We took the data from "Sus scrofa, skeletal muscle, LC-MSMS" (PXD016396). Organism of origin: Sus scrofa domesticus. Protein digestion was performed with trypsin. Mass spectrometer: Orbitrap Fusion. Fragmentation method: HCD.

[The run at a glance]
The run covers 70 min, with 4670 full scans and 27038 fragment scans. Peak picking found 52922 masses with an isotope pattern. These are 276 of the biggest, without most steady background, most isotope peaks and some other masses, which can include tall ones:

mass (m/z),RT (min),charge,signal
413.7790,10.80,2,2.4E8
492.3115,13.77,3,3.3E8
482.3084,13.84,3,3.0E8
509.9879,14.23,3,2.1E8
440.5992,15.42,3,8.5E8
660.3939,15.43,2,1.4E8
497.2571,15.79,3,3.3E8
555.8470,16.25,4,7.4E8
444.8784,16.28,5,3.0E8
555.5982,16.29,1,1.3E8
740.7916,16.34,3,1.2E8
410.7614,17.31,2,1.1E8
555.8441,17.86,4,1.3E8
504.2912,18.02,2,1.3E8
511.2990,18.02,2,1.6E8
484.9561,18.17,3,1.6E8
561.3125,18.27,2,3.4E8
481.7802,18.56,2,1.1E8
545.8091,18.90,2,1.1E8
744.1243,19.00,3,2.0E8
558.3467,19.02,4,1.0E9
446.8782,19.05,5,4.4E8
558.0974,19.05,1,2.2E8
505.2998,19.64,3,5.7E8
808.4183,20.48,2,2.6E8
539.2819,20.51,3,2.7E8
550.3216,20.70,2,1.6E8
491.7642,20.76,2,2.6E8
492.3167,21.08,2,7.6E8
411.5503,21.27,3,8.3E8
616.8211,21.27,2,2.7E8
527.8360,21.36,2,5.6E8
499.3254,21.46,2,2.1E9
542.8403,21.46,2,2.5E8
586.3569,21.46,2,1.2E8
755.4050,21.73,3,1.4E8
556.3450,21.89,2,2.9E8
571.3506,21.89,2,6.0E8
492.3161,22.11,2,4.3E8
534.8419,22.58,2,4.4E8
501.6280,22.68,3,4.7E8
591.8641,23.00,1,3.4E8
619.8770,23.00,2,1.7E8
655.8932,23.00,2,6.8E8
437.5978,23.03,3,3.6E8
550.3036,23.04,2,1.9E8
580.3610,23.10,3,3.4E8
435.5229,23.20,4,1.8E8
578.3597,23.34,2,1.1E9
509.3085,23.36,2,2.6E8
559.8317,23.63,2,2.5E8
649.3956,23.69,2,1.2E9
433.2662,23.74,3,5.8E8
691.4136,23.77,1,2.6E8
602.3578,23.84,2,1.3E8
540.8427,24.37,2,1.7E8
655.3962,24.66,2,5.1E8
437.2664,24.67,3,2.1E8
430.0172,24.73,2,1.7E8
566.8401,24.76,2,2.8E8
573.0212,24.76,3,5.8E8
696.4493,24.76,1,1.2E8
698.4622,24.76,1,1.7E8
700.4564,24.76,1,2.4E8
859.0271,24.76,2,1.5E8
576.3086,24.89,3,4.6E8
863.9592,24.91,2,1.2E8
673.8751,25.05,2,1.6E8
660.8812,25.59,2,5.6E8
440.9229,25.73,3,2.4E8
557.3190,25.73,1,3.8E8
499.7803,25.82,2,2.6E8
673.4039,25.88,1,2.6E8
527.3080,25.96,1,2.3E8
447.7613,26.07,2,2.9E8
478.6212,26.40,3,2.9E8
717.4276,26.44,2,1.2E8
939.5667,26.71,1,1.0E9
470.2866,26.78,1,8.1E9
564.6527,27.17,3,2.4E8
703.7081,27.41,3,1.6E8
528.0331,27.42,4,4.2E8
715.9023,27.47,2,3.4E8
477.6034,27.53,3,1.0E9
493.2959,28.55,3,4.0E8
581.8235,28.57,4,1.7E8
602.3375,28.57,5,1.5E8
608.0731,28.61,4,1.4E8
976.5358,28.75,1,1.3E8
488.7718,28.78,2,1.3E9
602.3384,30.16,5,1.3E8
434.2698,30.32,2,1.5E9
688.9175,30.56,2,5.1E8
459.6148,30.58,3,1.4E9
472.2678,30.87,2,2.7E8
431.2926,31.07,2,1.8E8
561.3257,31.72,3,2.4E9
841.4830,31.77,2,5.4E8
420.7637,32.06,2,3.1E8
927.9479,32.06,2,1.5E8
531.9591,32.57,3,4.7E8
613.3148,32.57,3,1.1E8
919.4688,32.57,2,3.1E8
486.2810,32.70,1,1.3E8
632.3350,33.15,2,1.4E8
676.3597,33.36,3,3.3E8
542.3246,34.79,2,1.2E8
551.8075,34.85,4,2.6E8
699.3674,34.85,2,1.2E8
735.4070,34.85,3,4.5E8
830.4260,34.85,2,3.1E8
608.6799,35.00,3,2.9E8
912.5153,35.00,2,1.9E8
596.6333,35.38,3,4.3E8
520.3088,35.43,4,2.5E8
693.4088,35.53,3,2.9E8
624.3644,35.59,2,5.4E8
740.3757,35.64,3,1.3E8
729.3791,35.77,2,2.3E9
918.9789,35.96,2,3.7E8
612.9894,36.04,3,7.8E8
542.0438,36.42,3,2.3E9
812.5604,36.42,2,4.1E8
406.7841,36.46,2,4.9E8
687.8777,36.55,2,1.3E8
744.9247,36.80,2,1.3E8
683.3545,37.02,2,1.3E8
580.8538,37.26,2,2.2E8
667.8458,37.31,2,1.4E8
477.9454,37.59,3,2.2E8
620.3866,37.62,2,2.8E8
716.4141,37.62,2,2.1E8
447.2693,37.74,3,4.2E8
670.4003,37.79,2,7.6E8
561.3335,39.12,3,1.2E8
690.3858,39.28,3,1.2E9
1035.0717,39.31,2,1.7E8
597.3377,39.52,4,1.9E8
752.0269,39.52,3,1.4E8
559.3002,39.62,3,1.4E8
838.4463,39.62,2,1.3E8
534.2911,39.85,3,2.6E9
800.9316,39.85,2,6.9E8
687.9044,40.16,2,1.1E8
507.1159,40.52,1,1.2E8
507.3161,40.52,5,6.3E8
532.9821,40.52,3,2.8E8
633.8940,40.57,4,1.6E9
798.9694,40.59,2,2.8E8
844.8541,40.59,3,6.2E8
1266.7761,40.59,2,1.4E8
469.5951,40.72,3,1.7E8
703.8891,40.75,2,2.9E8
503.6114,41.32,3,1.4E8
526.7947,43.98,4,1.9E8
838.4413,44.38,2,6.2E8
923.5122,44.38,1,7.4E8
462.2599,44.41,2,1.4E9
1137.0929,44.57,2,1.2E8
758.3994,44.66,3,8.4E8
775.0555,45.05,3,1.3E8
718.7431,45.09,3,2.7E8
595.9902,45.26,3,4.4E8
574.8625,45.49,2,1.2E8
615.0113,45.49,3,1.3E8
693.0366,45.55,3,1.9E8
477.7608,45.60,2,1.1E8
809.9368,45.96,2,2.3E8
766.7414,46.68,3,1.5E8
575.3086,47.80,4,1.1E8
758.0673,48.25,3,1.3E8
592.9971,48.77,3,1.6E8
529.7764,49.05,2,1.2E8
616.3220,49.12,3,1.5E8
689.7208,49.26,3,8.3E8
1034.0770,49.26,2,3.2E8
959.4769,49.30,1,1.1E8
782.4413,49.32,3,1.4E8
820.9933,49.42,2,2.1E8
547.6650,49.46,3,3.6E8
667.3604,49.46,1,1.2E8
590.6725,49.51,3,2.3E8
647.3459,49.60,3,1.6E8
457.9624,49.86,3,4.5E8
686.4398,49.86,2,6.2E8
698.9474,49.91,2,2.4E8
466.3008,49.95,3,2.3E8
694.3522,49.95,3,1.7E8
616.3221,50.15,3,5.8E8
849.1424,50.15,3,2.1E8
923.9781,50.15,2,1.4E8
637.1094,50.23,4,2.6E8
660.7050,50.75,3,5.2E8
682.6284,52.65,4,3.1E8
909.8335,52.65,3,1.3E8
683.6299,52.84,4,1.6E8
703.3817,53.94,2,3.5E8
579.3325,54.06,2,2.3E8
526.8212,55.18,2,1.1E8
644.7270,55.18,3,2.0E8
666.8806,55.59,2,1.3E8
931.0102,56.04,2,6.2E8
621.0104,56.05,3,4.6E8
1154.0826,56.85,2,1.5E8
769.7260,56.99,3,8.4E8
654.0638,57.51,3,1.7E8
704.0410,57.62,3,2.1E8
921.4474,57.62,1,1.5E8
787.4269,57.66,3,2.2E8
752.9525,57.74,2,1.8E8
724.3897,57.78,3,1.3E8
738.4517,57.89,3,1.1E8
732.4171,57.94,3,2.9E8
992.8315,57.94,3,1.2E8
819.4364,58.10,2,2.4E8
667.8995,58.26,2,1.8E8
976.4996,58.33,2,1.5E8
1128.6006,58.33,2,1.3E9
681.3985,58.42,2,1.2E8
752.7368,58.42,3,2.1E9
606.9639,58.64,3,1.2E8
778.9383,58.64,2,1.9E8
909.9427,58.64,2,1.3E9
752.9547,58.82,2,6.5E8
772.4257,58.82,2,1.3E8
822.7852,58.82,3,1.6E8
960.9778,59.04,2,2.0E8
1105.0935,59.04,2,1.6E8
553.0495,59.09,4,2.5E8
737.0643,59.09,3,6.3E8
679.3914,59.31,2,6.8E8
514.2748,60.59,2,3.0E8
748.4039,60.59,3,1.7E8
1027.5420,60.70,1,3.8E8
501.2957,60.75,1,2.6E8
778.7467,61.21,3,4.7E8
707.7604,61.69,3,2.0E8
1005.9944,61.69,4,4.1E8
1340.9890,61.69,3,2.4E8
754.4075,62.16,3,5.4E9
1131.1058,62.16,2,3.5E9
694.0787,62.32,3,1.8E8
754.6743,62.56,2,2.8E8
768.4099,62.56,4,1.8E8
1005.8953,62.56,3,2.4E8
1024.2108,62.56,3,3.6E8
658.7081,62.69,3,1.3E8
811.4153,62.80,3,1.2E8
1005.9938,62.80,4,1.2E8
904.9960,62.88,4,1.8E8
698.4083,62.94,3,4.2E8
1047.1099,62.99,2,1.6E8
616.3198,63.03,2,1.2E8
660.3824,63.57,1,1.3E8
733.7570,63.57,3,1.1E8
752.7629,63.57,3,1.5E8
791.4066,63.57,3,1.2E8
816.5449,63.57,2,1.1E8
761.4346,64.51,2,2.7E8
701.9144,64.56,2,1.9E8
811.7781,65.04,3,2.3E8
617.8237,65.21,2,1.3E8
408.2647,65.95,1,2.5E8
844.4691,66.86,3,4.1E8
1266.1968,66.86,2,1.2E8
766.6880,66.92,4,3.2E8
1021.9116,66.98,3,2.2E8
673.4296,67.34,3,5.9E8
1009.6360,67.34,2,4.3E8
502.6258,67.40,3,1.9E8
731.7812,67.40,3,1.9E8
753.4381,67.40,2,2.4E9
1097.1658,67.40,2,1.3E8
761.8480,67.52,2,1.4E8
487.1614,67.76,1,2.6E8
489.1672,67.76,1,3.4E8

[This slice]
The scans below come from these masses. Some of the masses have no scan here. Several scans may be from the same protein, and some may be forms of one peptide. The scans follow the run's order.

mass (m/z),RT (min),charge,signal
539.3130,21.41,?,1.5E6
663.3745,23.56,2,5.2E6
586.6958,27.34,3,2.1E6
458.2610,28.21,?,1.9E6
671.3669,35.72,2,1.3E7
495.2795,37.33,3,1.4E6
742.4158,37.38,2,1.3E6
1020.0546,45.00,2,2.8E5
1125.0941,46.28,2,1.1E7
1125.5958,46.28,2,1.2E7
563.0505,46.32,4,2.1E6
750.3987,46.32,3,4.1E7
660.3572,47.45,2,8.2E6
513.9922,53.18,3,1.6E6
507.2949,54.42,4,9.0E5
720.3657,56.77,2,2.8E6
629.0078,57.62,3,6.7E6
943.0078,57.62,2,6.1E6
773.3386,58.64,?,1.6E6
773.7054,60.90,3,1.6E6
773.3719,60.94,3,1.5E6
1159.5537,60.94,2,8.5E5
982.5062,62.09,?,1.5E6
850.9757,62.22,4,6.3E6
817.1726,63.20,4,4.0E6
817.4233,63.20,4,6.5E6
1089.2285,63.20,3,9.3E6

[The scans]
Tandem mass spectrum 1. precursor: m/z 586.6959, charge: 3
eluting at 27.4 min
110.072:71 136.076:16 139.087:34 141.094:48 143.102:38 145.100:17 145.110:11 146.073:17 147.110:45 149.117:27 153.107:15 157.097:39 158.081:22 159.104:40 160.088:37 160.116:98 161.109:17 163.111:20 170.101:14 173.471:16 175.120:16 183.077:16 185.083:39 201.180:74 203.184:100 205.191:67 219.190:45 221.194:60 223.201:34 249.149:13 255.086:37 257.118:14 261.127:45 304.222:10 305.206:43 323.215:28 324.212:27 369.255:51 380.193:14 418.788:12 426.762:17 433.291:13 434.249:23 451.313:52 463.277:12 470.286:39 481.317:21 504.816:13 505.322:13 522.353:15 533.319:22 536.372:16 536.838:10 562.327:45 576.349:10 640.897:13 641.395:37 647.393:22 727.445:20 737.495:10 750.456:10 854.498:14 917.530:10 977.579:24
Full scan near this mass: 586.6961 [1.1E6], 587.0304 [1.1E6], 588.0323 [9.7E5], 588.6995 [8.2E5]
Best match: [+304.2054]-K[+304.2054]VGDDIAK[+304.2054]
Estimated confidence: 90%
Other contenders: none
Identified fragments: 451.31 -> y(1) | 522.35 -> y(2) | 750.46 -> y(4) | 737.50 -> b(1) | 369.26 -> b(1)++ | 418.79 -> b(2)++ | 504.82 -> b(4)++ | 562.33 -> b(5)++ | 505.32 -> y(2)-NH3 | 305.21 -> intact tag

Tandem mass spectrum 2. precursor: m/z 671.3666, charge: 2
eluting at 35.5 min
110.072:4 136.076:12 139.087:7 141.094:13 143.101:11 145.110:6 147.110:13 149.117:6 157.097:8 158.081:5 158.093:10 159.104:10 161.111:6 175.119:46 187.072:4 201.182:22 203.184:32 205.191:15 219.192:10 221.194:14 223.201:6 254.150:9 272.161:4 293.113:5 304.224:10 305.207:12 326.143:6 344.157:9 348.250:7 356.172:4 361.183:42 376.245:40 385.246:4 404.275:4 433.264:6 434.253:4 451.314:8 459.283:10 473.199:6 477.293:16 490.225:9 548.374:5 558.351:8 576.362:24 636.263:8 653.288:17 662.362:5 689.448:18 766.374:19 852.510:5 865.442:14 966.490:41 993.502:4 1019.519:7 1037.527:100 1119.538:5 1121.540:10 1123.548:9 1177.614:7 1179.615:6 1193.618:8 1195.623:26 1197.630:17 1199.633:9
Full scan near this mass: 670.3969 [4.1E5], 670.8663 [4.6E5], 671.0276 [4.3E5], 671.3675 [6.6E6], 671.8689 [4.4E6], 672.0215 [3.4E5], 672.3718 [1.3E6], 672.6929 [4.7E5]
Best match: [+304.2054]-ATVIYEGER
Estimated confidence: 99%
Other contenders: none
Identified fragments: 175.12 -> y(1) | 361.18 -> y(3) | 490.23 -> y(4) | 653.29 -> y(5) | 766.37 -> y(6) | 865.44 -> y(7) | 966.49 -> y(8) | 376.25 -> b(1) | 477.29 -> b(2) | 576.36 -> b(3) | 689.45 -> b(4) | 852.51 -> b(5) | 158.09 -> y(1)-NH3 | 344.16 -> y(3)-NH3 | 473.20 -> y(4)-NH3 | 636.26 -> y(5)-NH3 | 459.28 -> b(2)-H2O | 558.35 -> b(3)-H2O | 348.25 -> a(1) | 548.37 -> a(3) | 662.36 -> precursor-H2O++ | 187.07 -> internal EG | 293.11 -> internal YE | 136.08 -> imm(Y)

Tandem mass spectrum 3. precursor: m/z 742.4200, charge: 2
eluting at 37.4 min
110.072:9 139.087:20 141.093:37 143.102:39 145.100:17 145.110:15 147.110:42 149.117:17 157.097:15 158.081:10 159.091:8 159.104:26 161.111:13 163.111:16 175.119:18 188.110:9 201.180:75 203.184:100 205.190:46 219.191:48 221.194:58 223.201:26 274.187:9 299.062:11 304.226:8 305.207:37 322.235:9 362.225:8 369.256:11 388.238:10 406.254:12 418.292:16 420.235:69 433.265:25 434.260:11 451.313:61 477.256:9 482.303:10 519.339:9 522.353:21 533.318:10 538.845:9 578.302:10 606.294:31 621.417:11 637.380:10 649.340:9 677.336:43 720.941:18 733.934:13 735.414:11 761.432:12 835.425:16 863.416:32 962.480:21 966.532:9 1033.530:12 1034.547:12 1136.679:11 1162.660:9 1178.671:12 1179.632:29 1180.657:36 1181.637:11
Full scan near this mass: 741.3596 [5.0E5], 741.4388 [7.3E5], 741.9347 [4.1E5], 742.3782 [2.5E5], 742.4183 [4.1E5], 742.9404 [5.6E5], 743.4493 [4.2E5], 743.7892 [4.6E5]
Best match: [+304.2054]-DGEAWVAK[+304.2054]
Estimated confidence: 99%
Other contenders: none
Identified fragments: 451.31 -> y(1) | 522.35 -> y(2) | 621.42 -> y(3) | 420.24 -> b(1) | 477.26 -> b(2) | 606.29 -> b(3) | 677.34 -> b(4) | 863.42 -> b(5) | 962.48 -> b(6) | 1033.53 -> b(7) | 578.30 -> a(3) | 649.34 -> a(4) | 159.09 -> imm(W) | 305.21 -> intact tag

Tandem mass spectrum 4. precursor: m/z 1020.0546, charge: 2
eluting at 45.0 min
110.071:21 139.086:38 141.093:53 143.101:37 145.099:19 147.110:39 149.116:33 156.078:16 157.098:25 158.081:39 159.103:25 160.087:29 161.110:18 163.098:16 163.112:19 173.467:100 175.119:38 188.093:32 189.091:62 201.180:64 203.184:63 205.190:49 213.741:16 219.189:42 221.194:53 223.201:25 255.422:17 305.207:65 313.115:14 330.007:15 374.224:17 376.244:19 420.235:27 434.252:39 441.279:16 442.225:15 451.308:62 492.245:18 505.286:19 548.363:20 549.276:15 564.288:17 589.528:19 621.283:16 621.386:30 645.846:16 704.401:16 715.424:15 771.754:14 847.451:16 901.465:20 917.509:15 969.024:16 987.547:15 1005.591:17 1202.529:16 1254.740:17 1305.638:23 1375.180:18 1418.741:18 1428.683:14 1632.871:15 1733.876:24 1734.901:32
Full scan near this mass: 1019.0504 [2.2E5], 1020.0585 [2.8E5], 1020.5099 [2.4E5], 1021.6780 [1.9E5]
Best match: unassigned

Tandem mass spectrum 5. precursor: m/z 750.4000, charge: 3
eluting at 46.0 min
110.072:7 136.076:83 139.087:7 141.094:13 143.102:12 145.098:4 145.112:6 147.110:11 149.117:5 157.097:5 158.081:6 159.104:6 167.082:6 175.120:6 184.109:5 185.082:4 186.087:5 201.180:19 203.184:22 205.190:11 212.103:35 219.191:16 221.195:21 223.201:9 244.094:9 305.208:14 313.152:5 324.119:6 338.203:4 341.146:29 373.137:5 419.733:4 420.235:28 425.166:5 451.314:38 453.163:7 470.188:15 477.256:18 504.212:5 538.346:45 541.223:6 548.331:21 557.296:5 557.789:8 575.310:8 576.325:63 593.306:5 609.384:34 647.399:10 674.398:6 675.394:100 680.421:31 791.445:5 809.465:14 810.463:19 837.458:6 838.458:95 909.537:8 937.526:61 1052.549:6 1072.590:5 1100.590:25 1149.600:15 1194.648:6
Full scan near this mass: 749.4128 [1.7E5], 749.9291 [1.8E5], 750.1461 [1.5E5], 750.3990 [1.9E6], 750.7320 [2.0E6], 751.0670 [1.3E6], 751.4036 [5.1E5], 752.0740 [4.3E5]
Best match: [+304.2054]-DGVVYVYPNEEAASK[+304.2054]
Estimated confidence: 99%
Other contenders: none
Identified fragments: 451.31 -> y(1) | 538.35 -> y(2) | 609.38 -> y(3) | 680.42 -> y(4) | 809.47 -> y(5) | 1052.55 -> y(7) | 1149.60 -> y(8) | 575.31 -> y(8)++ | 420.24 -> b(1) | 477.26 -> b(2) | 576.33 -> b(3) | 675.39 -> b(4) | 838.46 -> b(5) | 937.53 -> b(6) | 1100.59 -> b(7) | 791.45 -> y(5)-H2O | 548.33 -> a(3) | 647.40 -> a(4) | 810.46 -> a(5) | 1072.59 -> a(7) | 157.10 -> internal GV | 212.10 -> internal PN | 244.09 -> internal NE | 341.15 -> internal PNE | 470.19 -> internal PNEE | 541.22 -> internal PNEEA | 136.08 -> imm(Y) | 305.21 -> intact tag

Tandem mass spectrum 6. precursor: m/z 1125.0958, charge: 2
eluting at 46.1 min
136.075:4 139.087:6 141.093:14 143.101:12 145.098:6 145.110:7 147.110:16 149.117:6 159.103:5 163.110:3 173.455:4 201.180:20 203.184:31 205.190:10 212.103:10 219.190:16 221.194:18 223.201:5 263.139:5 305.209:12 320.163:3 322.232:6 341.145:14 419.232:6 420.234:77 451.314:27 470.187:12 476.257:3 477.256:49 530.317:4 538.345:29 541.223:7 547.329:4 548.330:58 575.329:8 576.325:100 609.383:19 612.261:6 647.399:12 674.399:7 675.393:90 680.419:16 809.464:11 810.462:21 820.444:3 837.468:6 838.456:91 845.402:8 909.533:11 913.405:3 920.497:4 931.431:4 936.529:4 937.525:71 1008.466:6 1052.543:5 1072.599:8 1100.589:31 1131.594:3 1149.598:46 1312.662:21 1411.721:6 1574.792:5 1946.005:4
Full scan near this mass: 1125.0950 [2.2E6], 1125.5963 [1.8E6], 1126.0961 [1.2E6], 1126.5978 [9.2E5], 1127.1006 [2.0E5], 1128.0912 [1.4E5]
Same neutral mass as scan 5, at another charge and at about the same time. The peaks in common include that scan's b(7), y(1), y(2), y(3), y(4), y(5), y(7) and y(8).
Best match: [+304.2054]-DGVVYVYPNEEAASK[+304.2054]
Estimated confidence: 99%
Other contenders: none
Identified fragments: 451.31 -> y(1) | 538.35 -> y(2) | 609.38 -> y(3) | 680.42 -> y(4) | 809.46 -> y(5) | 1052.54 -> y(7) | 1149.60 -> y(8) | 1312.66 -> y(9) | 1411.72 -> y(10) | 1574.79 -> y(11) | 420.23 -> b(1) | 477.26 -> b(2) | 576.33 -> b(3) | 675.39 -> b(4) | 838.46 -> b(5) | 937.53 -> b(6) | 1100.59 -> b(7) | 920.50 -> y(6)-H2O | 1131.59 -> y(8)-H2O | 820.44 -> b(5)-H2O | 548.33 -> a(3) | 647.40 -> a(4) | 810.46 -> a(5) | 909.53 -> a(6) | 212.10 -> internal PN | 263.14 -> internal VY | 341.15 -> internal PNE | 470.19 -> internal PNEE | 541.22 -> internal PNEEA | 612.26 -> internal PNEEAA | 136.08 -> imm(Y) | 305.21 -> intact tag

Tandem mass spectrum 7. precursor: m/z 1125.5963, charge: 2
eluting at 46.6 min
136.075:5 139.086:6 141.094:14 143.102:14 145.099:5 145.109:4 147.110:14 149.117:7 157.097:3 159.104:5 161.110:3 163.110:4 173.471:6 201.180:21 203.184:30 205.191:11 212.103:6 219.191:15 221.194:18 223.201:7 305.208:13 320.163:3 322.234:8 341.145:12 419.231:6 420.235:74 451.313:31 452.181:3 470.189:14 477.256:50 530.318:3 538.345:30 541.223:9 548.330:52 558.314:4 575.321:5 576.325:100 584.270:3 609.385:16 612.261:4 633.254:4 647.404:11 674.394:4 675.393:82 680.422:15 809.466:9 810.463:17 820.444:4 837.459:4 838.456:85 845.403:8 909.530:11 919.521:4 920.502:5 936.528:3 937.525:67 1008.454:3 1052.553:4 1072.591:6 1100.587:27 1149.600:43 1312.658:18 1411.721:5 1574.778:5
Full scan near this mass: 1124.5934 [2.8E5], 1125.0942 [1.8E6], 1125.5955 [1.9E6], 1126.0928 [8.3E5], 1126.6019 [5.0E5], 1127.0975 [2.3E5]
Best match: [+304.2054]-DGVVYVYPNEEAASK[+304.2054] picked at isotope +1
Estimated confidence: 99%
Other contenders: none
Identified fragments: 451.31 -> y(1) | 538.35 -> y(2) | 609.39 -> y(3) | 680.42 -> y(4) | 809.47 -> y(5) | 1052.55 -> y(7) | 1149.60 -> y(8) | 1312.66 -> y(9) | 1411.72 -> y(10) | 1574.78 -> y(11) | 420.24 -> b(1) | 477.26 -> b(2) | 576.33 -> b(3) | 675.39 -> b(4) | 838.46 -> b(5) | 937.53 -> b(6) | 1100.59 -> b(7) | 920.50 -> y(6)-H2O | 558.31 -> b(3)-H2O | 820.44 -> b(5)-H2O | 919.52 -> b(6)-H2O | 548.33 -> a(3) | 647.40 -> a(4) | 810.46 -> a(5) | 909.53 -> a(6) | 1072.59 -> a(7) | 157.10 -> internal GV | 212.10 -> internal PN | 341.15 -> internal PNE | 541.22 -> internal PNEEA | 612.26 -> internal PNEEAA | 136.08 -> imm(Y) | 305.21 -> intact tag

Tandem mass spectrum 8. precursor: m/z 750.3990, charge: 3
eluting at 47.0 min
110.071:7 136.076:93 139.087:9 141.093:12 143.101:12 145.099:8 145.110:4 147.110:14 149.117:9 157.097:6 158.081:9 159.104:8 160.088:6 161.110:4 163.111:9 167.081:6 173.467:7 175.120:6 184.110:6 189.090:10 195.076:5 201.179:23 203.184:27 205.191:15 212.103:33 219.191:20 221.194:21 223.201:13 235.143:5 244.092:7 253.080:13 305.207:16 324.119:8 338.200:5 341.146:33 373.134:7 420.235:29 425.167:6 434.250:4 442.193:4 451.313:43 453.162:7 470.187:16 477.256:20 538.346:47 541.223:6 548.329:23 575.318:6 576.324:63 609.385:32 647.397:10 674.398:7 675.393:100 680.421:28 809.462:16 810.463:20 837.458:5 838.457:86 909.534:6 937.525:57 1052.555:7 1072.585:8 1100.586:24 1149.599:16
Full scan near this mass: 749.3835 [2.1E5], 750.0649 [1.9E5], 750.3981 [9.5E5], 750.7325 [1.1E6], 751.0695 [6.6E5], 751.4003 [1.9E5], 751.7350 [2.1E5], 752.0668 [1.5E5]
The same neutral mass as scan 6, at another charge. The peaks in common include that scan's b(7), y(1), y(2), y(3), y(4), y(5), y(7) and y(8).
Best match: [+304.2054]-DGVVYVYPNEEAASK[+304.2054]
Estimated confidence: 99%
Other contenders: none
Identified fragments: 451.31 -> y(1) | 538.35 -> y(2) | 609.39 -> y(3) | 680.42 -> y(4) | 809.46 -> y(5) | 1052.56 -> y(7) | 1149.60 -> y(8) | 420.24 -> b(1) | 477.26 -> b(2) | 576.32 -> b(3) | 675.39 -> b(4) | 838.46 -> b(5) | 937.53 -> b(6) | 1100.59 -> b(7) | 548.33 -> a(3) | 647.40 -> a(4) | 810.46 -> a(5) | 909.53 -> a(6) | 1072.59 -> a(7) | 157.10 -> internal GV | 212.10 -> internal PN | 244.09 -> internal NE | 341.15 -> internal PNE | 373.13 -> internal NEE | 470.19 -> internal PNEE | 541.22 -> internal PNEEA | 136.08 -> imm(Y)

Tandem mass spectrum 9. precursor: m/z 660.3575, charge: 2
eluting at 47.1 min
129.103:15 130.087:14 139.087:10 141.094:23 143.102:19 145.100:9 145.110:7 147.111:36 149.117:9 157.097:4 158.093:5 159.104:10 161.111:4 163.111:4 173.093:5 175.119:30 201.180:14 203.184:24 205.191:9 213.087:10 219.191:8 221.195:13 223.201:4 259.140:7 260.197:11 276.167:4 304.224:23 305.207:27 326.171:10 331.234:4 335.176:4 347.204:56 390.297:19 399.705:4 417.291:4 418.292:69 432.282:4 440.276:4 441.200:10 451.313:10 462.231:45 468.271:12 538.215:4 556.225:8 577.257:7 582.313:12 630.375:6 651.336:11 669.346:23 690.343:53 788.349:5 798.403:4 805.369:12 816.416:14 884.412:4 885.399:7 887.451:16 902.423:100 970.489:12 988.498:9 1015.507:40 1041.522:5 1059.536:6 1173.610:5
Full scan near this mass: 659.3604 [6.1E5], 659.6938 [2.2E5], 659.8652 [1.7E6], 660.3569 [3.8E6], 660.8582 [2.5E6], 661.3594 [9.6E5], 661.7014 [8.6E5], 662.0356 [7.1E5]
Best match: [+304.2054]-LPDLDDATR
Estimated confidence: 99%
Other contenders: none
Identified fragments: 175.12 -> y(1) | 276.17 -> y(2) | 347.20 -> y(3) | 462.23 -> y(4) | 577.26 -> y(5) | 690.34 -> y(6) | 805.37 -> y(7) | 902.42 -> y(8) | 630.38 -> b(3) | 158.09 -> y(1)-NH3 | 259.14 -> y(2)-NH3 | 788.35 -> y(7)-NH3 | 884.41 -> y(8)-H2O | 885.40 -> y(8)-NH3 | 173.09 -> internal AT | 213.09 -> internal PD | 326.17 -> internal PDL | 441.20 -> internal PDLD | 556.23 -> internal PDLDD

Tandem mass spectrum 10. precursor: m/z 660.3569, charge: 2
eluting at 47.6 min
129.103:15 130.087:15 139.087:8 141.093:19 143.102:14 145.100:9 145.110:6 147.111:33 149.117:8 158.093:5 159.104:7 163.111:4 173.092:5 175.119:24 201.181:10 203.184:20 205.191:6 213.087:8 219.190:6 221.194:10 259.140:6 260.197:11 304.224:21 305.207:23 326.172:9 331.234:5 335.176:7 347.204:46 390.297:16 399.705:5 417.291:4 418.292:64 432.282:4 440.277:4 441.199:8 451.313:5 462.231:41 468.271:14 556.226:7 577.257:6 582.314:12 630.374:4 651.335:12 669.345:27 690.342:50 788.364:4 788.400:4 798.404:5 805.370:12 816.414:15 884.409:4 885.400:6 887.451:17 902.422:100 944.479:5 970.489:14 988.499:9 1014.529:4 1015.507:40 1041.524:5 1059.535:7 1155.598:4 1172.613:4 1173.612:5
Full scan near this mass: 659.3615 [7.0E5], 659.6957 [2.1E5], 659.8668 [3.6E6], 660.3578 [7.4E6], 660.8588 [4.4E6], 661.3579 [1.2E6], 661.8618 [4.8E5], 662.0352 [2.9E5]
Same precursor as scan 9 and at about the same time. The peaks in common include that scan's b(3), y(1), y(3), y(4), y(5), y(6), y(7) and y(8).
Best match: [+304.2054]-LPDLDDATR
Estimated confidence: 98%
Other contenders: none
Identified fragments: 175.12 -> y(1) | 347.20 -> y(3) | 462.23 -> y(4) | 577.26 -> y(5) | 690.34 -> y(6) | 805.37 -> y(7) | 902.42 -> y(8) | 418.29 -> b(1) | 630.37 -> b(3) | 158.09 -> y(1)-NH3 | 259.14 -> y(2)-NH3 | 884.41 -> y(8)-H2O | 885.40 -> y(8)-NH3 | 173.09 -> internal AT | 213.09 -> internal PD | 326.17 -> internal PDL | 441.20 -> internal PDLD | 556.23 -> internal PDLDD

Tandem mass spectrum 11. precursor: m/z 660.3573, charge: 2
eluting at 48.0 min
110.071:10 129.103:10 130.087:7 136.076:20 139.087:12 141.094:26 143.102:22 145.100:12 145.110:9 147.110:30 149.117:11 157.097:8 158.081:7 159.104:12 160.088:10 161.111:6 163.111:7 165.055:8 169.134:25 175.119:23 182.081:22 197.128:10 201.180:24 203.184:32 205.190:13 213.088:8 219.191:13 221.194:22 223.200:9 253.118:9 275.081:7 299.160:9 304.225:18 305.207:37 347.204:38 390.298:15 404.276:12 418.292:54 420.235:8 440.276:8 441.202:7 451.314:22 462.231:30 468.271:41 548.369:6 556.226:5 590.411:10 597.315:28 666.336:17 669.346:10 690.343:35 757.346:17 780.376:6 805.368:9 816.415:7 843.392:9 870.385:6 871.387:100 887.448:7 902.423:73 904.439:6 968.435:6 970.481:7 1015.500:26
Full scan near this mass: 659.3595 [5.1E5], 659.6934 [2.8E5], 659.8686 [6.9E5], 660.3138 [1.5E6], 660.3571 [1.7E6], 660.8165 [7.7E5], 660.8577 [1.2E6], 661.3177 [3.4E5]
The same precursor as scan 9. The peaks in common include that scan's y(1), y(3), y(4), y(6), y(7) and y(8).
Best match: [+304.2054]-LPDLDDATR
Estimated confidence: 90%
Other contenders: none
Identified fragments: 175.12 -> y(1) | 347.20 -> y(3) | 462.23 -> y(4) | 690.34 -> y(6) | 805.37 -> y(7) | 902.42 -> y(8) | 390.30 -> a(1) | 441.20 -> internal PDLD | 556.23 -> internal PDLDD

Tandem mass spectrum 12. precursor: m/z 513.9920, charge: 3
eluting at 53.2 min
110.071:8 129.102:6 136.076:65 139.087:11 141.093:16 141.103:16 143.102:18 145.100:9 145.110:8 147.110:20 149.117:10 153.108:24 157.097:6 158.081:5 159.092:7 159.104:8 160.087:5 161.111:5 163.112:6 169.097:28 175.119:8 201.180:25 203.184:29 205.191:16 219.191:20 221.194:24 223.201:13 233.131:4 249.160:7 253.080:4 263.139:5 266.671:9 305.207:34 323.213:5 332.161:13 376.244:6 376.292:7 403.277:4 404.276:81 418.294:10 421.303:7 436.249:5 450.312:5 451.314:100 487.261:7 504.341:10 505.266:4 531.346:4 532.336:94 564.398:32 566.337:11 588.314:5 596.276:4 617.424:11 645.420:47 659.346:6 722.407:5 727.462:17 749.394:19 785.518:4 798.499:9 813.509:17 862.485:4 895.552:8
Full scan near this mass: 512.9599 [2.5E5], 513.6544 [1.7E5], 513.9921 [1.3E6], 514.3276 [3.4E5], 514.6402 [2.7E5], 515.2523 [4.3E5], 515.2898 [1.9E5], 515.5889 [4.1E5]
Best match: [+304.2054]-VQLPAYLK[+304.2054]
Estimated confidence: 99%
Other contenders: none
Identified fragments: 451.31 -> y(1) | 564.40 -> y(2) | 727.46 -> y(3) | 798.50 -> y(4) | 895.55 -> y(5) | 404.28 -> b(1) | 532.34 -> b(2) | 645.42 -> b(3) | 813.51 -> b(5) | 504.34 -> a(2) | 617.42 -> a(3) | 785.52 -> a(5) | 141.10 -> internal PA-CO | 169.10 -> internal PA | 332.16 -> internal PAY | 136.08 -> imm(Y)

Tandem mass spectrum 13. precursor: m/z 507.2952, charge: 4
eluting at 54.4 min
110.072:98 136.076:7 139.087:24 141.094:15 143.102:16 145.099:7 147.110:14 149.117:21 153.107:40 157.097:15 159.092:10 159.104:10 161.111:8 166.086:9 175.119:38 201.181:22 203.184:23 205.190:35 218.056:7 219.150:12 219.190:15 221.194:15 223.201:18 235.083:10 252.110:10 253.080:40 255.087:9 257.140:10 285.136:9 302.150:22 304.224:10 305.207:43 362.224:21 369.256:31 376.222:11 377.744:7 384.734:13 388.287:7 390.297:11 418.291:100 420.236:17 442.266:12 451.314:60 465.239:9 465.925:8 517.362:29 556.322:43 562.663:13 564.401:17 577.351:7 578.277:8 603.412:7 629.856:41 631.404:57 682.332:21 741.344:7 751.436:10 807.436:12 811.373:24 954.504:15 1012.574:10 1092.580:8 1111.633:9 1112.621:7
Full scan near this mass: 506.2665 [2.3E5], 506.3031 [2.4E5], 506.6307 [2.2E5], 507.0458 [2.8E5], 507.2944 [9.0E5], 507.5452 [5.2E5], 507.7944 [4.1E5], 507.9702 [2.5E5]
Best match: [+304.2054]-LVNHFVEEFK[+304.2054]R
Estimated confidence: 99%
Other contenders: none
Identified fragments: 175.12 -> y(1) | 377.74 -> y(3)++ | 442.27 -> y(4)++ | 1012.57 -> y(5) | 1111.63 -> y(6) | 556.32 -> y(6)++ | 629.86 -> y(7)++ | 420.24 -> y(7)+++ | 465.93 -> y(8)+++ | 418.29 -> b(1) | 517.36 -> b(2) | 631.40 -> b(3) | 384.73 -> b(4)++ | 751.44 -> b(4)-NH3 | 376.22 -> b(4)-NH3++ | 390.30 -> a(1) | 603.41 -> a(3) | 252.11 -> internal NH | 110.07 -> imm(H)

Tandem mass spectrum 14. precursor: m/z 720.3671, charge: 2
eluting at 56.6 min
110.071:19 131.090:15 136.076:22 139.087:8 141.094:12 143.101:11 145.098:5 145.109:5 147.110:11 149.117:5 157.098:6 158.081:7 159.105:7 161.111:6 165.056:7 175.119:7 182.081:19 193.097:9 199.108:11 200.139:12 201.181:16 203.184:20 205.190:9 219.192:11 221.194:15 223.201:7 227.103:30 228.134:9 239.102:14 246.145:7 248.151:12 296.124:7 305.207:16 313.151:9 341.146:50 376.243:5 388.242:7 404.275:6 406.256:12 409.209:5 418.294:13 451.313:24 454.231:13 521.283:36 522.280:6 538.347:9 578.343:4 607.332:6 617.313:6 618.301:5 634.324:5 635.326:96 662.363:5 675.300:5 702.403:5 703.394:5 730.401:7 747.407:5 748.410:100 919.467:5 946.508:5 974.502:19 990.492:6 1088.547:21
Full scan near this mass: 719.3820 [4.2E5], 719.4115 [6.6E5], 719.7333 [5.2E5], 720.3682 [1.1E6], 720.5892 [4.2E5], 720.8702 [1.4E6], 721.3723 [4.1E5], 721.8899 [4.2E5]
Best match: [+304.2054]-TDNLPENLGY
Estimated confidence: 99%
Other contenders: none
Identified fragments: 182.08 -> y(1) | 239.10 -> y(2) | 406.26 -> b(1) | 521.28 -> b(2) | 635.33 -> b(3) | 748.41 -> b(4) | 974.50 -> b(6) | 1088.55 -> b(7) | 675.30 -> y(6)-NH3 | 617.31 -> b(3)-H2O | 618.30 -> b(3)-NH3 | 730.40 -> b(4)-H2O | 607.33 -> a(3) | 946.51 -> a(6) | 199.11 -> internal PE-CO | 200.14 -> internal NL-CO | 227.10 -> internal PE | 228.13 -> internal NL | 341.15 -> internal PEN | 454.23 -> internal NLPE | 136.08 -> imm(Y)

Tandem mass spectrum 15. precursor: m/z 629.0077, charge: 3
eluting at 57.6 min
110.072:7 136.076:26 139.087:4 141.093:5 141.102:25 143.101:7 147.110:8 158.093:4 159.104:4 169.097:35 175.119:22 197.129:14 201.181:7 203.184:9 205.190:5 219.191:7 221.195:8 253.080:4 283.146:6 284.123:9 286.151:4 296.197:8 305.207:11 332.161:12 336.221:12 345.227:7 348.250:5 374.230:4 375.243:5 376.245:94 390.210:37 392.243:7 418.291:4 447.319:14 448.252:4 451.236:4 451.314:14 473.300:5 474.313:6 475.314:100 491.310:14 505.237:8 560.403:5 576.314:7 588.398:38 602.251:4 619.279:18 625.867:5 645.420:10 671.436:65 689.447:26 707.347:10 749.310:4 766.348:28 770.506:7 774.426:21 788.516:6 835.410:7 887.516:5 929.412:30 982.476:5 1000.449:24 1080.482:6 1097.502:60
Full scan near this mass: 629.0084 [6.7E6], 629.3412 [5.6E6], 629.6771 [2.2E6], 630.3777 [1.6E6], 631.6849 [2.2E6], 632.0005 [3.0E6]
Best match: [+304.2054]-AVITVPAYFNDSQR
Estimated confidence: 99%
Other contenders: none
Identified fragments: 175.12 -> y(1) | 390.21 -> y(3) | 505.24 -> y(4) | 619.28 -> y(5) | 766.35 -> y(6) | 929.41 -> y(7) | 1000.45 -> y(8) | 1097.50 -> y(9) | 475.31 -> b(2) | 588.40 -> b(3) | 689.45 -> b(4) | 788.52 -> b(5) | 158.09 -> y(1)-NH3 | 286.15 -> y(2)-NH3 | 602.25 -> y(5)-NH3 | 1080.48 -> y(9)-NH3 | 671.44 -> b(4)-H2O | 770.51 -> b(5)-H2O | 447.32 -> a(2) | 560.40 -> a(3) | 141.10 -> internal PA-CO | 169.10 -> internal PA | 197.13 -> internal VP | 332.16 -> internal PAY | 136.08 -> imm(Y)

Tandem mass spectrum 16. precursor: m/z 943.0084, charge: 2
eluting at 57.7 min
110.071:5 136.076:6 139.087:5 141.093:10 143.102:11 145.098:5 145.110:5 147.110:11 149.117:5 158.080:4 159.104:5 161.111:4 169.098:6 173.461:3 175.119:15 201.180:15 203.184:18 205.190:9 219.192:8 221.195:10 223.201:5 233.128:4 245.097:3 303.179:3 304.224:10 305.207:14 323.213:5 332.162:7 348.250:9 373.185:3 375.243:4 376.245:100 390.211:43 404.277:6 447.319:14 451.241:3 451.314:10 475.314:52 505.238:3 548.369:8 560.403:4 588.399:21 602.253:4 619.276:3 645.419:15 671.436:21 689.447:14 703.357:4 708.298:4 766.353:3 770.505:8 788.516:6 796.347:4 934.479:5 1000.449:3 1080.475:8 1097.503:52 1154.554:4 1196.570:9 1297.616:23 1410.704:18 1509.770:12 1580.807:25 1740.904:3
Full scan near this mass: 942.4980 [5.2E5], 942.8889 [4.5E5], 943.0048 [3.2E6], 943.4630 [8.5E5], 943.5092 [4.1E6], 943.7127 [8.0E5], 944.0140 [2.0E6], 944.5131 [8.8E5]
Same neutral mass as scan 15, in a different charge state and at about the same time. Shared peaks include scan 15's b(5), y(1), y(3), y(4), y(5), y(6), y(8) and y(9).
Best match: [+304.2054]-AVITVPAYFNDSQR
Estimated confidence: 99%
Other contenders: none
Identified fragments: 175.12 -> y(1) | 303.18 -> y(2) | 390.21 -> y(3) | 505.24 -> y(4) | 619.28 -> y(5) | 766.35 -> y(6) | 1000.45 -> y(8) | 1097.50 -> y(9) | 1196.57 -> y(10) | 1297.62 -> y(11) | 1410.70 -> y(12) | 1509.77 -> y(13) | 376.25 -> b(1) | 475.31 -> b(2) | 588.40 -> b(3) | 689.45 -> b(4) | 788.52 -> b(5) | 373.19 -> y(3)-NH3 | 602.25 -> y(5)-NH3 | 1080.48 -> y(9)-NH3 | 671.44 -> b(4)-H2O | 770.51 -> b(5)-H2O | 348.25 -> a(1) | 447.32 -> a(2) | 560.40 -> a(3) | 169.10 -> internal PA | 332.16 -> internal PAY | 708.30 -> internal PAYFND | 136.08 -> imm(Y)

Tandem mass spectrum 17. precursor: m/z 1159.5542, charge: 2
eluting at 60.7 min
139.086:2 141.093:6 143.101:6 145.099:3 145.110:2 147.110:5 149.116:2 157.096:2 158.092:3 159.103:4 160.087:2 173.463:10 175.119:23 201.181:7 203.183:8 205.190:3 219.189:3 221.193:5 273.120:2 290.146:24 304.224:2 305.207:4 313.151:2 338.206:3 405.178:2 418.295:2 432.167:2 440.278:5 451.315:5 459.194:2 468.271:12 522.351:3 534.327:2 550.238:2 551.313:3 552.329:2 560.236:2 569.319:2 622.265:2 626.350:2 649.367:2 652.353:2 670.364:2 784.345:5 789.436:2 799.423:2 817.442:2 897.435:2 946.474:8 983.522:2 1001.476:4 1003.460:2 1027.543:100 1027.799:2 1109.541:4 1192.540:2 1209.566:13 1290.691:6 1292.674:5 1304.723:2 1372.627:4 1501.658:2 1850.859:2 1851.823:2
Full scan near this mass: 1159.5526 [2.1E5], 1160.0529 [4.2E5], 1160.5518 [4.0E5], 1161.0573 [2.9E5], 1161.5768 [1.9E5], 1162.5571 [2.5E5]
Best match: [+304.2054]-YTTFEYPNTISFTC[+57.0215]NR
Estimated confidence: 99%
Other contenders: none
Identified fragments: 175.12 -> y(1) | 550.24 -> y(4) | 784.35 -> y(6) | 897.44 -> y(7) | 1209.57 -> y(10) | 1372.63 -> y(11) | 1501.66 -> y(12) | 1850.86 -> y(15) | 468.27 -> b(1) | 569.32 -> b(2) | 670.36 -> b(3) | 817.44 -> b(4) | 946.47 -> b(5) | 1109.54 -> b(6) | 158.09 -> y(1)-NH3 | 432.17 -> y(3)-NH3 | 1192.54 -> y(10)-NH3 | 551.31 -> b(2)-H2O | 652.35 -> b(3)-H2O | 799.42 -> b(4)-H2O | 440.28 -> a(1) | 789.44 -> a(4) | 313.15 -> internal PNT

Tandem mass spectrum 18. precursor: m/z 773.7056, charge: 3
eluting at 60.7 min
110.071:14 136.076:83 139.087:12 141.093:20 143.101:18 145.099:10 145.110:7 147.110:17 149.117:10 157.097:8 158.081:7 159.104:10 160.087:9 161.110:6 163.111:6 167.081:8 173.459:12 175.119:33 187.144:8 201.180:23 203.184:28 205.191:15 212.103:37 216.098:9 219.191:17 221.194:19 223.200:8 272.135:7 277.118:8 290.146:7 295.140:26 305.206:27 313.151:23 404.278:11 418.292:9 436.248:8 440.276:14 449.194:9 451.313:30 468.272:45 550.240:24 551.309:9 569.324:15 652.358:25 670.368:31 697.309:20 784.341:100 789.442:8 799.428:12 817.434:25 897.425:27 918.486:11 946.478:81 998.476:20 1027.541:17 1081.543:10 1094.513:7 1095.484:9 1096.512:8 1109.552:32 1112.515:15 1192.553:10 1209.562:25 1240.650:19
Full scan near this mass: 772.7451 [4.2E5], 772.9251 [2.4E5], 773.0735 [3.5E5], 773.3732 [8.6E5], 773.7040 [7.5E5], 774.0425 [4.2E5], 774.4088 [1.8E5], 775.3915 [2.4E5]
Best match: [+304.2054]-YTTFEYPNTISFTC[+57.0215]NR picked at isotope +1
Estimated confidence: 99%
Other contenders: none
Identified fragments: 175.12 -> y(1) | 449.19 -> y(3) | 550.24 -> y(4) | 697.31 -> y(5) | 784.34 -> y(6) | 897.43 -> y(7) | 998.48 -> y(8) | 1112.52 -> y(9) | 1209.56 -> y(10) | 468.27 -> b(1) | 569.32 -> b(2) | 670.37 -> b(3) | 817.43 -> b(4) | 946.48 -> b(5) | 1109.55 -> b(6) | 272.14 -> y(2)-NH3 | 1094.51 -> y(9)-H2O | 1095.48 -> y(9)-NH3 | 1192.55 -> y(10)-NH3 | 551.31 -> b(2)-H2O | 652.36 -> b(3)-H2O | 799.43 -> b(4)-H2O | 440.28 -> a(1) | 789.44 -> a(4) | 918.49 -> a(5) | 212.10 -> internal PN | 216.10 -> internal NT | 277.12 -> internal FE | 295.14 -> internal PNT-H2O | 313.15 -> internal PNT | 136.08 -> imm(Y)

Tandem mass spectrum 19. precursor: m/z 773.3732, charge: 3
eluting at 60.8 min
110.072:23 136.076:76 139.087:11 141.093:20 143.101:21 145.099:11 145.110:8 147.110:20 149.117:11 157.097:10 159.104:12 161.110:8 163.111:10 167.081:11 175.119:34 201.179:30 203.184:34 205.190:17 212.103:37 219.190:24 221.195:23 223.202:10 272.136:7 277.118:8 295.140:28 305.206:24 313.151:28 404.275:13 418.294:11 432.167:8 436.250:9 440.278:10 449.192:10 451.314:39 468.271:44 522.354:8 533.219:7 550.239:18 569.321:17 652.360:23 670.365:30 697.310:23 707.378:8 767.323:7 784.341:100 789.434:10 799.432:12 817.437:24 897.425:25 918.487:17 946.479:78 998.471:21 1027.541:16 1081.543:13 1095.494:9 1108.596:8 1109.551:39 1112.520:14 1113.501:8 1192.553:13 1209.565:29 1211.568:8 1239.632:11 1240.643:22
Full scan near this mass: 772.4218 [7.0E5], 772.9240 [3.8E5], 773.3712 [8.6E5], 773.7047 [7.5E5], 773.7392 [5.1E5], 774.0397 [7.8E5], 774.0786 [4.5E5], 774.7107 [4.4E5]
Same neutral mass as scan 17, at another charge and at about the same time. The peaks in common include that scan's b(4), b(5), b(6), y(1), y(4), y(6), y(7) and y(10).
Best match: [+304.2054]-YTTFEYPNTISFTC[+57.0215]NR
Estimated confidence: 99%
Other contenders: none
Identified fragments: 175.12 -> y(1) | 449.19 -> y(3) | 550.24 -> y(4) | 697.31 -> y(5) | 784.34 -> y(6) | 897.43 -> y(7) | 998.47 -> y(8) | 1112.52 -> y(9) | 1209.57 -> y(10) | 468.27 -> b(1) | 569.32 -> b(2) | 670.37 -> b(3) | 817.44 -> b(4) | 946.48 -> b(5) | 1109.55 -> b(6) | 272.14 -> y(2)-NH3 | 432.17 -> y(3)-NH3 | 533.22 -> y(4)-NH3 | 767.32 -> y(6)-NH3 | 1095.49 -> y(9)-NH3 | 1192.55 -> y(10)-NH3 | 652.36 -> b(3)-H2O | 799.43 -> b(4)-H2O | 440.28 -> a(1) | 918.49 -> a(5) | 1081.54 -> a(6) | 212.10 -> internal PN | 277.12 -> internal FE | 295.14 -> internal PNT-H2O | 313.15 -> internal PNT | 136.08 -> imm(Y)

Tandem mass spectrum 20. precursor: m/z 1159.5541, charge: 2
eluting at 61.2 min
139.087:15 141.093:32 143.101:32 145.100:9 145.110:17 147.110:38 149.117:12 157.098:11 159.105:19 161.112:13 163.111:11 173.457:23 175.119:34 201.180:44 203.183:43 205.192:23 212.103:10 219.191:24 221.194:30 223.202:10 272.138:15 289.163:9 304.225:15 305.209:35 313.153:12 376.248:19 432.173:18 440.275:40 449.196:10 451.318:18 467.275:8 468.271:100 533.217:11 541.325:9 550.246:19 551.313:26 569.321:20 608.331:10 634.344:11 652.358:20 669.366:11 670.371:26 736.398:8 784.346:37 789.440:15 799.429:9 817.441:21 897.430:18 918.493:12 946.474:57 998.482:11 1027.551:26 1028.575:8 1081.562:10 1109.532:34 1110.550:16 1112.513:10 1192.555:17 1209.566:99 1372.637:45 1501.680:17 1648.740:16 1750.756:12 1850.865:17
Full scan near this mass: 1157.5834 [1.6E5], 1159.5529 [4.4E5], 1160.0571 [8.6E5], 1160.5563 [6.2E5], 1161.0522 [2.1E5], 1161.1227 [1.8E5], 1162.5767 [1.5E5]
Same precursor as scan 17 and at about the same time. The peaks in common include that scan's y(1), y(4), y(6), y(7), y(10), y(11), y(12) and y(15).
Best match: [+304.2054]-YTTFEYPNTISFTC[+57.0215]NR
Estimated confidence: 99%
Other contenders: none
Identified fragments: 175.12 -> y(1) | 289.16 -> y(2) | 449.20 -> y(3) | 550.25 -> y(4) | 784.35 -> y(6) | 897.43 -> y(7) | 998.48 -> y(8) | 1112.51 -> y(9) | 1209.57 -> y(10) | 1372.64 -> y(11) | 1501.68 -> y(12) | 1648.74 -> y(13) | 1850.87 -> y(15) | 468.27 -> b(1) | 569.32 -> b(2) | 670.37 -> b(3) | 817.44 -> b(4) | 946.47 -> b(5) | 1109.53 -> b(6) | 272.14 -> y(2)-NH3 | 432.17 -> y(3)-NH3 | 533.22 -> y(4)-NH3 | 1192.56 -> y(10)-NH3 | 551.31 -> b(2)-H2O | 652.36 -> b(3)-H2O | 799.43 -> b(4)-H2O | 440.28 -> a(1) | 541.33 -> a(2) | 918.49 -> a(5) | 212.10 -> internal PN | 313.15 -> internal PNT

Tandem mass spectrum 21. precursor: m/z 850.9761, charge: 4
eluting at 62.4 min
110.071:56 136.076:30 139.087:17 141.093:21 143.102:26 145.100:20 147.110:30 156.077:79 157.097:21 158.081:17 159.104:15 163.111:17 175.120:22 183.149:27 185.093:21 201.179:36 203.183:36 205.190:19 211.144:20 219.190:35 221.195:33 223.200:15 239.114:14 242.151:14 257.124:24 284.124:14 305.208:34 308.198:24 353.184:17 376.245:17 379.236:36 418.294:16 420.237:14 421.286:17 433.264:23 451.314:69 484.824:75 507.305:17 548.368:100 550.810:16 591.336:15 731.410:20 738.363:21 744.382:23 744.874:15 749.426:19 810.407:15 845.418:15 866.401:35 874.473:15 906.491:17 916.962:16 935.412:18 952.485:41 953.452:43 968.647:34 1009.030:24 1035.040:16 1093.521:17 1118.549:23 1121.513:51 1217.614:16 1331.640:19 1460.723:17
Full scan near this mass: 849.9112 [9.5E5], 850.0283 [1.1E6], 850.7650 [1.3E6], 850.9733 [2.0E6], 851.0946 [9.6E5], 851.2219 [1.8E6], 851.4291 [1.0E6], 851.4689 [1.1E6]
Best match: [+304.2054]-AGSAC[+57.0215]DSPAPIPSVSPPLAPSPAPPLLPK[+304.2054] picked at isotope +1
Estimated confidence: 90%
Other contenders: none
Identified fragments: 451.31 -> y(1) | 548.37 -> y(2) | 968.65 -> y(6) | 484.82 -> y(6)++ | 376.25 -> b(1) | 433.26 -> b(2) | 591.34 -> b(4) | 866.40 -> b(6) | 1121.51 -> b(9) | 1331.64 -> b(11) | 935.41 -> b(7)-H2O | 1093.52 -> a(9)

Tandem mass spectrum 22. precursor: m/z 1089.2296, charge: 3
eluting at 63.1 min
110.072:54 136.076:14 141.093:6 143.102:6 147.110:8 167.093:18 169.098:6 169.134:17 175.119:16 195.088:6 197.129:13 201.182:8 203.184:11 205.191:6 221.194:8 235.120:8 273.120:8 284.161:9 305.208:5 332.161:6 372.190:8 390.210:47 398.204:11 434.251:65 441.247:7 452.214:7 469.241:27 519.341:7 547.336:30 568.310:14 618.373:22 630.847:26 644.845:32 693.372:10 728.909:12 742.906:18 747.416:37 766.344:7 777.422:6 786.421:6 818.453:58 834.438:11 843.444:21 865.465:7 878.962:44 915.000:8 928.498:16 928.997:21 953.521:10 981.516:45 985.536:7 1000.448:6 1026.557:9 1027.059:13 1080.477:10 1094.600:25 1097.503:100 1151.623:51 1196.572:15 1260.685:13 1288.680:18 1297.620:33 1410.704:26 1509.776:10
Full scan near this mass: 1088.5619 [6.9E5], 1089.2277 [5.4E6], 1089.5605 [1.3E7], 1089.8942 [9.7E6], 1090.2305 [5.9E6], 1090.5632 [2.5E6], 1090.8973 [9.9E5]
Against scan 16, the neutral mass is about 1380.66 Da heavier. Recurring here: that scan's y(3), y(6), y(8), y(9), y(10), y(11), y(12) and y(13).
Best match: [+304.2054]-EIAEAYLGHPVSNAVITVPAYFNDSQR
Estimated confidence: 99%
Other contenders: none
Identified fragments: 175.12 -> y(1) | 390.21 -> y(3) | 766.34 -> y(6) | 1000.45 -> y(8) | 1097.50 -> y(9) | 1196.57 -> y(10) | 1297.62 -> y(11) | 1410.70 -> y(12) | 1509.78 -> y(13) | 434.25 -> b(1) | 547.34 -> b(2) | 618.37 -> b(3) | 747.42 -> b(4) | 818.45 -> b(5) | 981.52 -> b(6) | 1094.60 -> b(7) | 1151.62 -> b(8) | 1288.68 -> b(9) | 644.85 -> b(9)++ | 693.37 -> b(10)++ | 742.91 -> b(11)++ | 786.42 -> b(12)++ | 843.44 -> b(13)++ | 878.96 -> b(14)++ | 928.50 -> b(15)++ | 1080.48 -> y(9)-NH3 | 777.42 -> b(12)-H2O++ | 834.44 -> b(13)-H2O++ | 1026.56 -> b(17)-H2O++ | 1027.06 -> b(17)-NH3++ | 519.34 -> a(2) | 953.52 -> a(6) | 1260.69 -> a(9) | 167.09 -> internal GH-CO | 169.10 -> internal PA | 169.13 -> internal PV-CO | 195.09 -> internal GH | 197.13 -> internal PV | 235.12 -> internal HP | 273.12 -> internal SNA | 284.16 -> internal PVS | 332.16 -> internal PAY | 372.19 -> internal VSNA | 398.20 -> internal PVSN | 469.24 -> internal PVSNA | 568.31 -> internal PVSNAV | 110.07 -> imm(H) | 136.08 -> imm(Y) | 929.00 -> b(15)++ iso1

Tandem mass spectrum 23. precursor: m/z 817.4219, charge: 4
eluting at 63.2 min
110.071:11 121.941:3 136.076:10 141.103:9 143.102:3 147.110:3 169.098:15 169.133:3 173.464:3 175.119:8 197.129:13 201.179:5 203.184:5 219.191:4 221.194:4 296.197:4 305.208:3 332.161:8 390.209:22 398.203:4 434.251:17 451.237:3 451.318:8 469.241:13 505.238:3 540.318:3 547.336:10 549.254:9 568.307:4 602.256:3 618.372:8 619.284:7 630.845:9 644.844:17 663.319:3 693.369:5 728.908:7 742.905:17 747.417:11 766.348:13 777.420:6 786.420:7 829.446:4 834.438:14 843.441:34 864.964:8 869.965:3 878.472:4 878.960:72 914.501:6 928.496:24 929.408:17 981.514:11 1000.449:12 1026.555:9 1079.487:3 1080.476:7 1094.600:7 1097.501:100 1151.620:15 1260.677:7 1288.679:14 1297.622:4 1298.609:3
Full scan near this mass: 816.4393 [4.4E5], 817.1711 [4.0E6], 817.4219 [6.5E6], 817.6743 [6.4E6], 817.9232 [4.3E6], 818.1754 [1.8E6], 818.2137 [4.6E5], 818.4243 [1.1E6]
Best match: [+304.2054]-EIAEAYLGHPVSNAVITVPAYFNDSQR picked at isotope +1
Estimated confidence: 99%
Other contenders: none
Identified fragments: 175.12 -> y(1) | 390.21 -> y(3) | 505.24 -> y(4) | 619.28 -> y(5) | 766.35 -> y(6) | 929.41 -> y(7) | 1000.45 -> y(8) | 1097.50 -> y(9) | 549.25 -> y(9)++ | 1297.62 -> y(11) | 434.25 -> b(1) | 547.34 -> b(2) | 618.37 -> b(3) | 747.42 -> b(4) | 981.51 -> b(6) | 1094.60 -> b(7) | 1151.62 -> b(8) | 1288.68 -> b(9) | 644.84 -> b(9)++ | 693.37 -> b(10)++ | 742.91 -> b(11)++ | 786.42 -> b(12)++ | 843.44 -> b(13)++ | 878.96 -> b(14)++ | 928.50 -> b(15)++ | 602.26 -> y(5)-NH3 | 1079.49 -> y(9)-H2O | 1080.48 -> y(9)-NH3 | 777.42 -> b(12)-H2O++ | 834.44 -> b(13)-H2O++ | 869.97 -> b(14)-H2O++ | 1026.56 -> b(17)-H2O++ | 1260.68 -> a(9) | 141.10 -> internal PA-CO | 169.10 -> internal PA | 169.13 -> internal PV-CO | 197.13 -> internal PV | 332.16 -> internal PAY | 398.20 -> internal PVSN | 469.24 -> internal PVSNA | 568.31 -> internal PVSNAV | 110.07 -> imm(H) | 136.08 -> imm(Y)

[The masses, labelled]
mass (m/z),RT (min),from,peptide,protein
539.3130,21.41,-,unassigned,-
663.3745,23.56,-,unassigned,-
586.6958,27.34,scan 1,[+304.2054]-K[+304.2054]VGDDIAK[+304.2054],RPL12
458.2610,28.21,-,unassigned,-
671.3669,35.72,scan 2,[+304.2054]-ATVIYEGER,APOH
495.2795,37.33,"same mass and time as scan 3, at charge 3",[+304.2054]-DGEAWVAK[+304.2054],AMPD1
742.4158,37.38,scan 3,[+304.2054]-DGEAWVAK[+304.2054],AMPD1
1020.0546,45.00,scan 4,unassigned,-
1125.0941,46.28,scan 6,[+304.2054]-DGVVYVYPNEEAASK[+304.2054],AMPD1
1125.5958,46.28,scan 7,[+304.2054]-DGVVYVYPNEEAASK[+304.2054] picked at isotope +1,AMPD1
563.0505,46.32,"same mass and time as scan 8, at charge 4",[+304.2054]-DGVVYVYPNEEAASK[+304.2054],AMPD1
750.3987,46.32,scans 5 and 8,[+304.2054]-DGVVYVYPNEEAASK[+304.2054],AMPD1
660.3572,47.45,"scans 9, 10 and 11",[+304.2054]-LPDLDDATR,AMPD1
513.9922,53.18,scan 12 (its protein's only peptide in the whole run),[+304.2054]-VQLPAYLK[+304.2054],CISD2 (rests on one peptide)
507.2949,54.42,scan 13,[+304.2054]-LVNHFVEEFK[+304.2054]R,HSPA1B (or a close relative)
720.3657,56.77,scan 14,[+304.2054]-TDNLPENLGY,AMPD1
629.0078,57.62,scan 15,[+304.2054]-AVITVPAYFNDSQR,HSPA1B (or a close relative)
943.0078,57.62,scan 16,[+304.2054]-AVITVPAYFNDSQR,HSPA1B (or a close relative)
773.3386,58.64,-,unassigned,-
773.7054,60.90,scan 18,[+304.2054]-YTTFEYPNTISFTC[+57.0215]NR picked at isotope +1,APOH
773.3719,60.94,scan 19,[+304.2054]-YTTFEYPNTISFTC[+57.0215]NR,APOH
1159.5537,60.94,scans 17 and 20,[+304.2054]-YTTFEYPNTISFTC[+57.0215]NR,APOH
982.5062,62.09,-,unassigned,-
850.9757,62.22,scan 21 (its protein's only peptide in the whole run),[+304.2054]-AGSAC[+57.0215]DSPAPIPSVSPPLAPSPAPPLLPK[+304.2054] picked at isotope +1,Nascent polypeptide associated complex subunit alpha (A0A8D2C507) (rests on one peptide)
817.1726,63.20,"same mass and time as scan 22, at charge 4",[+304.2054]-EIAEAYLGHPVSNAVITVPAYFNDSQR,HSPA1B
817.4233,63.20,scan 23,[+304.2054]-EIAEAYLGHPVSNAVITVPAYFNDSQR picked at isotope +1,HSPA1B
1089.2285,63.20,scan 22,[+304.2054]-EIAEAYLGHPVSNAVITVPAYFNDSQR,HSPA1B

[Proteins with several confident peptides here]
- Scans 2, 17, 18, 19 and 20: 2 peptides of Beta-2-glycoprotein 1 (APOH, A0A8D1VIU0). These scans cover residues 97-112 and 271-279 of its 345 residues.
- Scans 3, 5, 6, 7, 8, 9, 10, 11 and 14: 4 peptides of AMP deaminase (AMPD1, A0A8D1CU05). These scans cover residues 6-14, 166-173, 193-202 and 208-222 of its 743 residues.
- Scans 13, 15, 16, 22 and 23: 3 peptides of Heat shock 70 kDa protein 1B (HSPA1B, Q6S4N2). These scans cover residues 129-155 and 237-247 of its 641 residues. 2 of the peptides could also come from a close relative.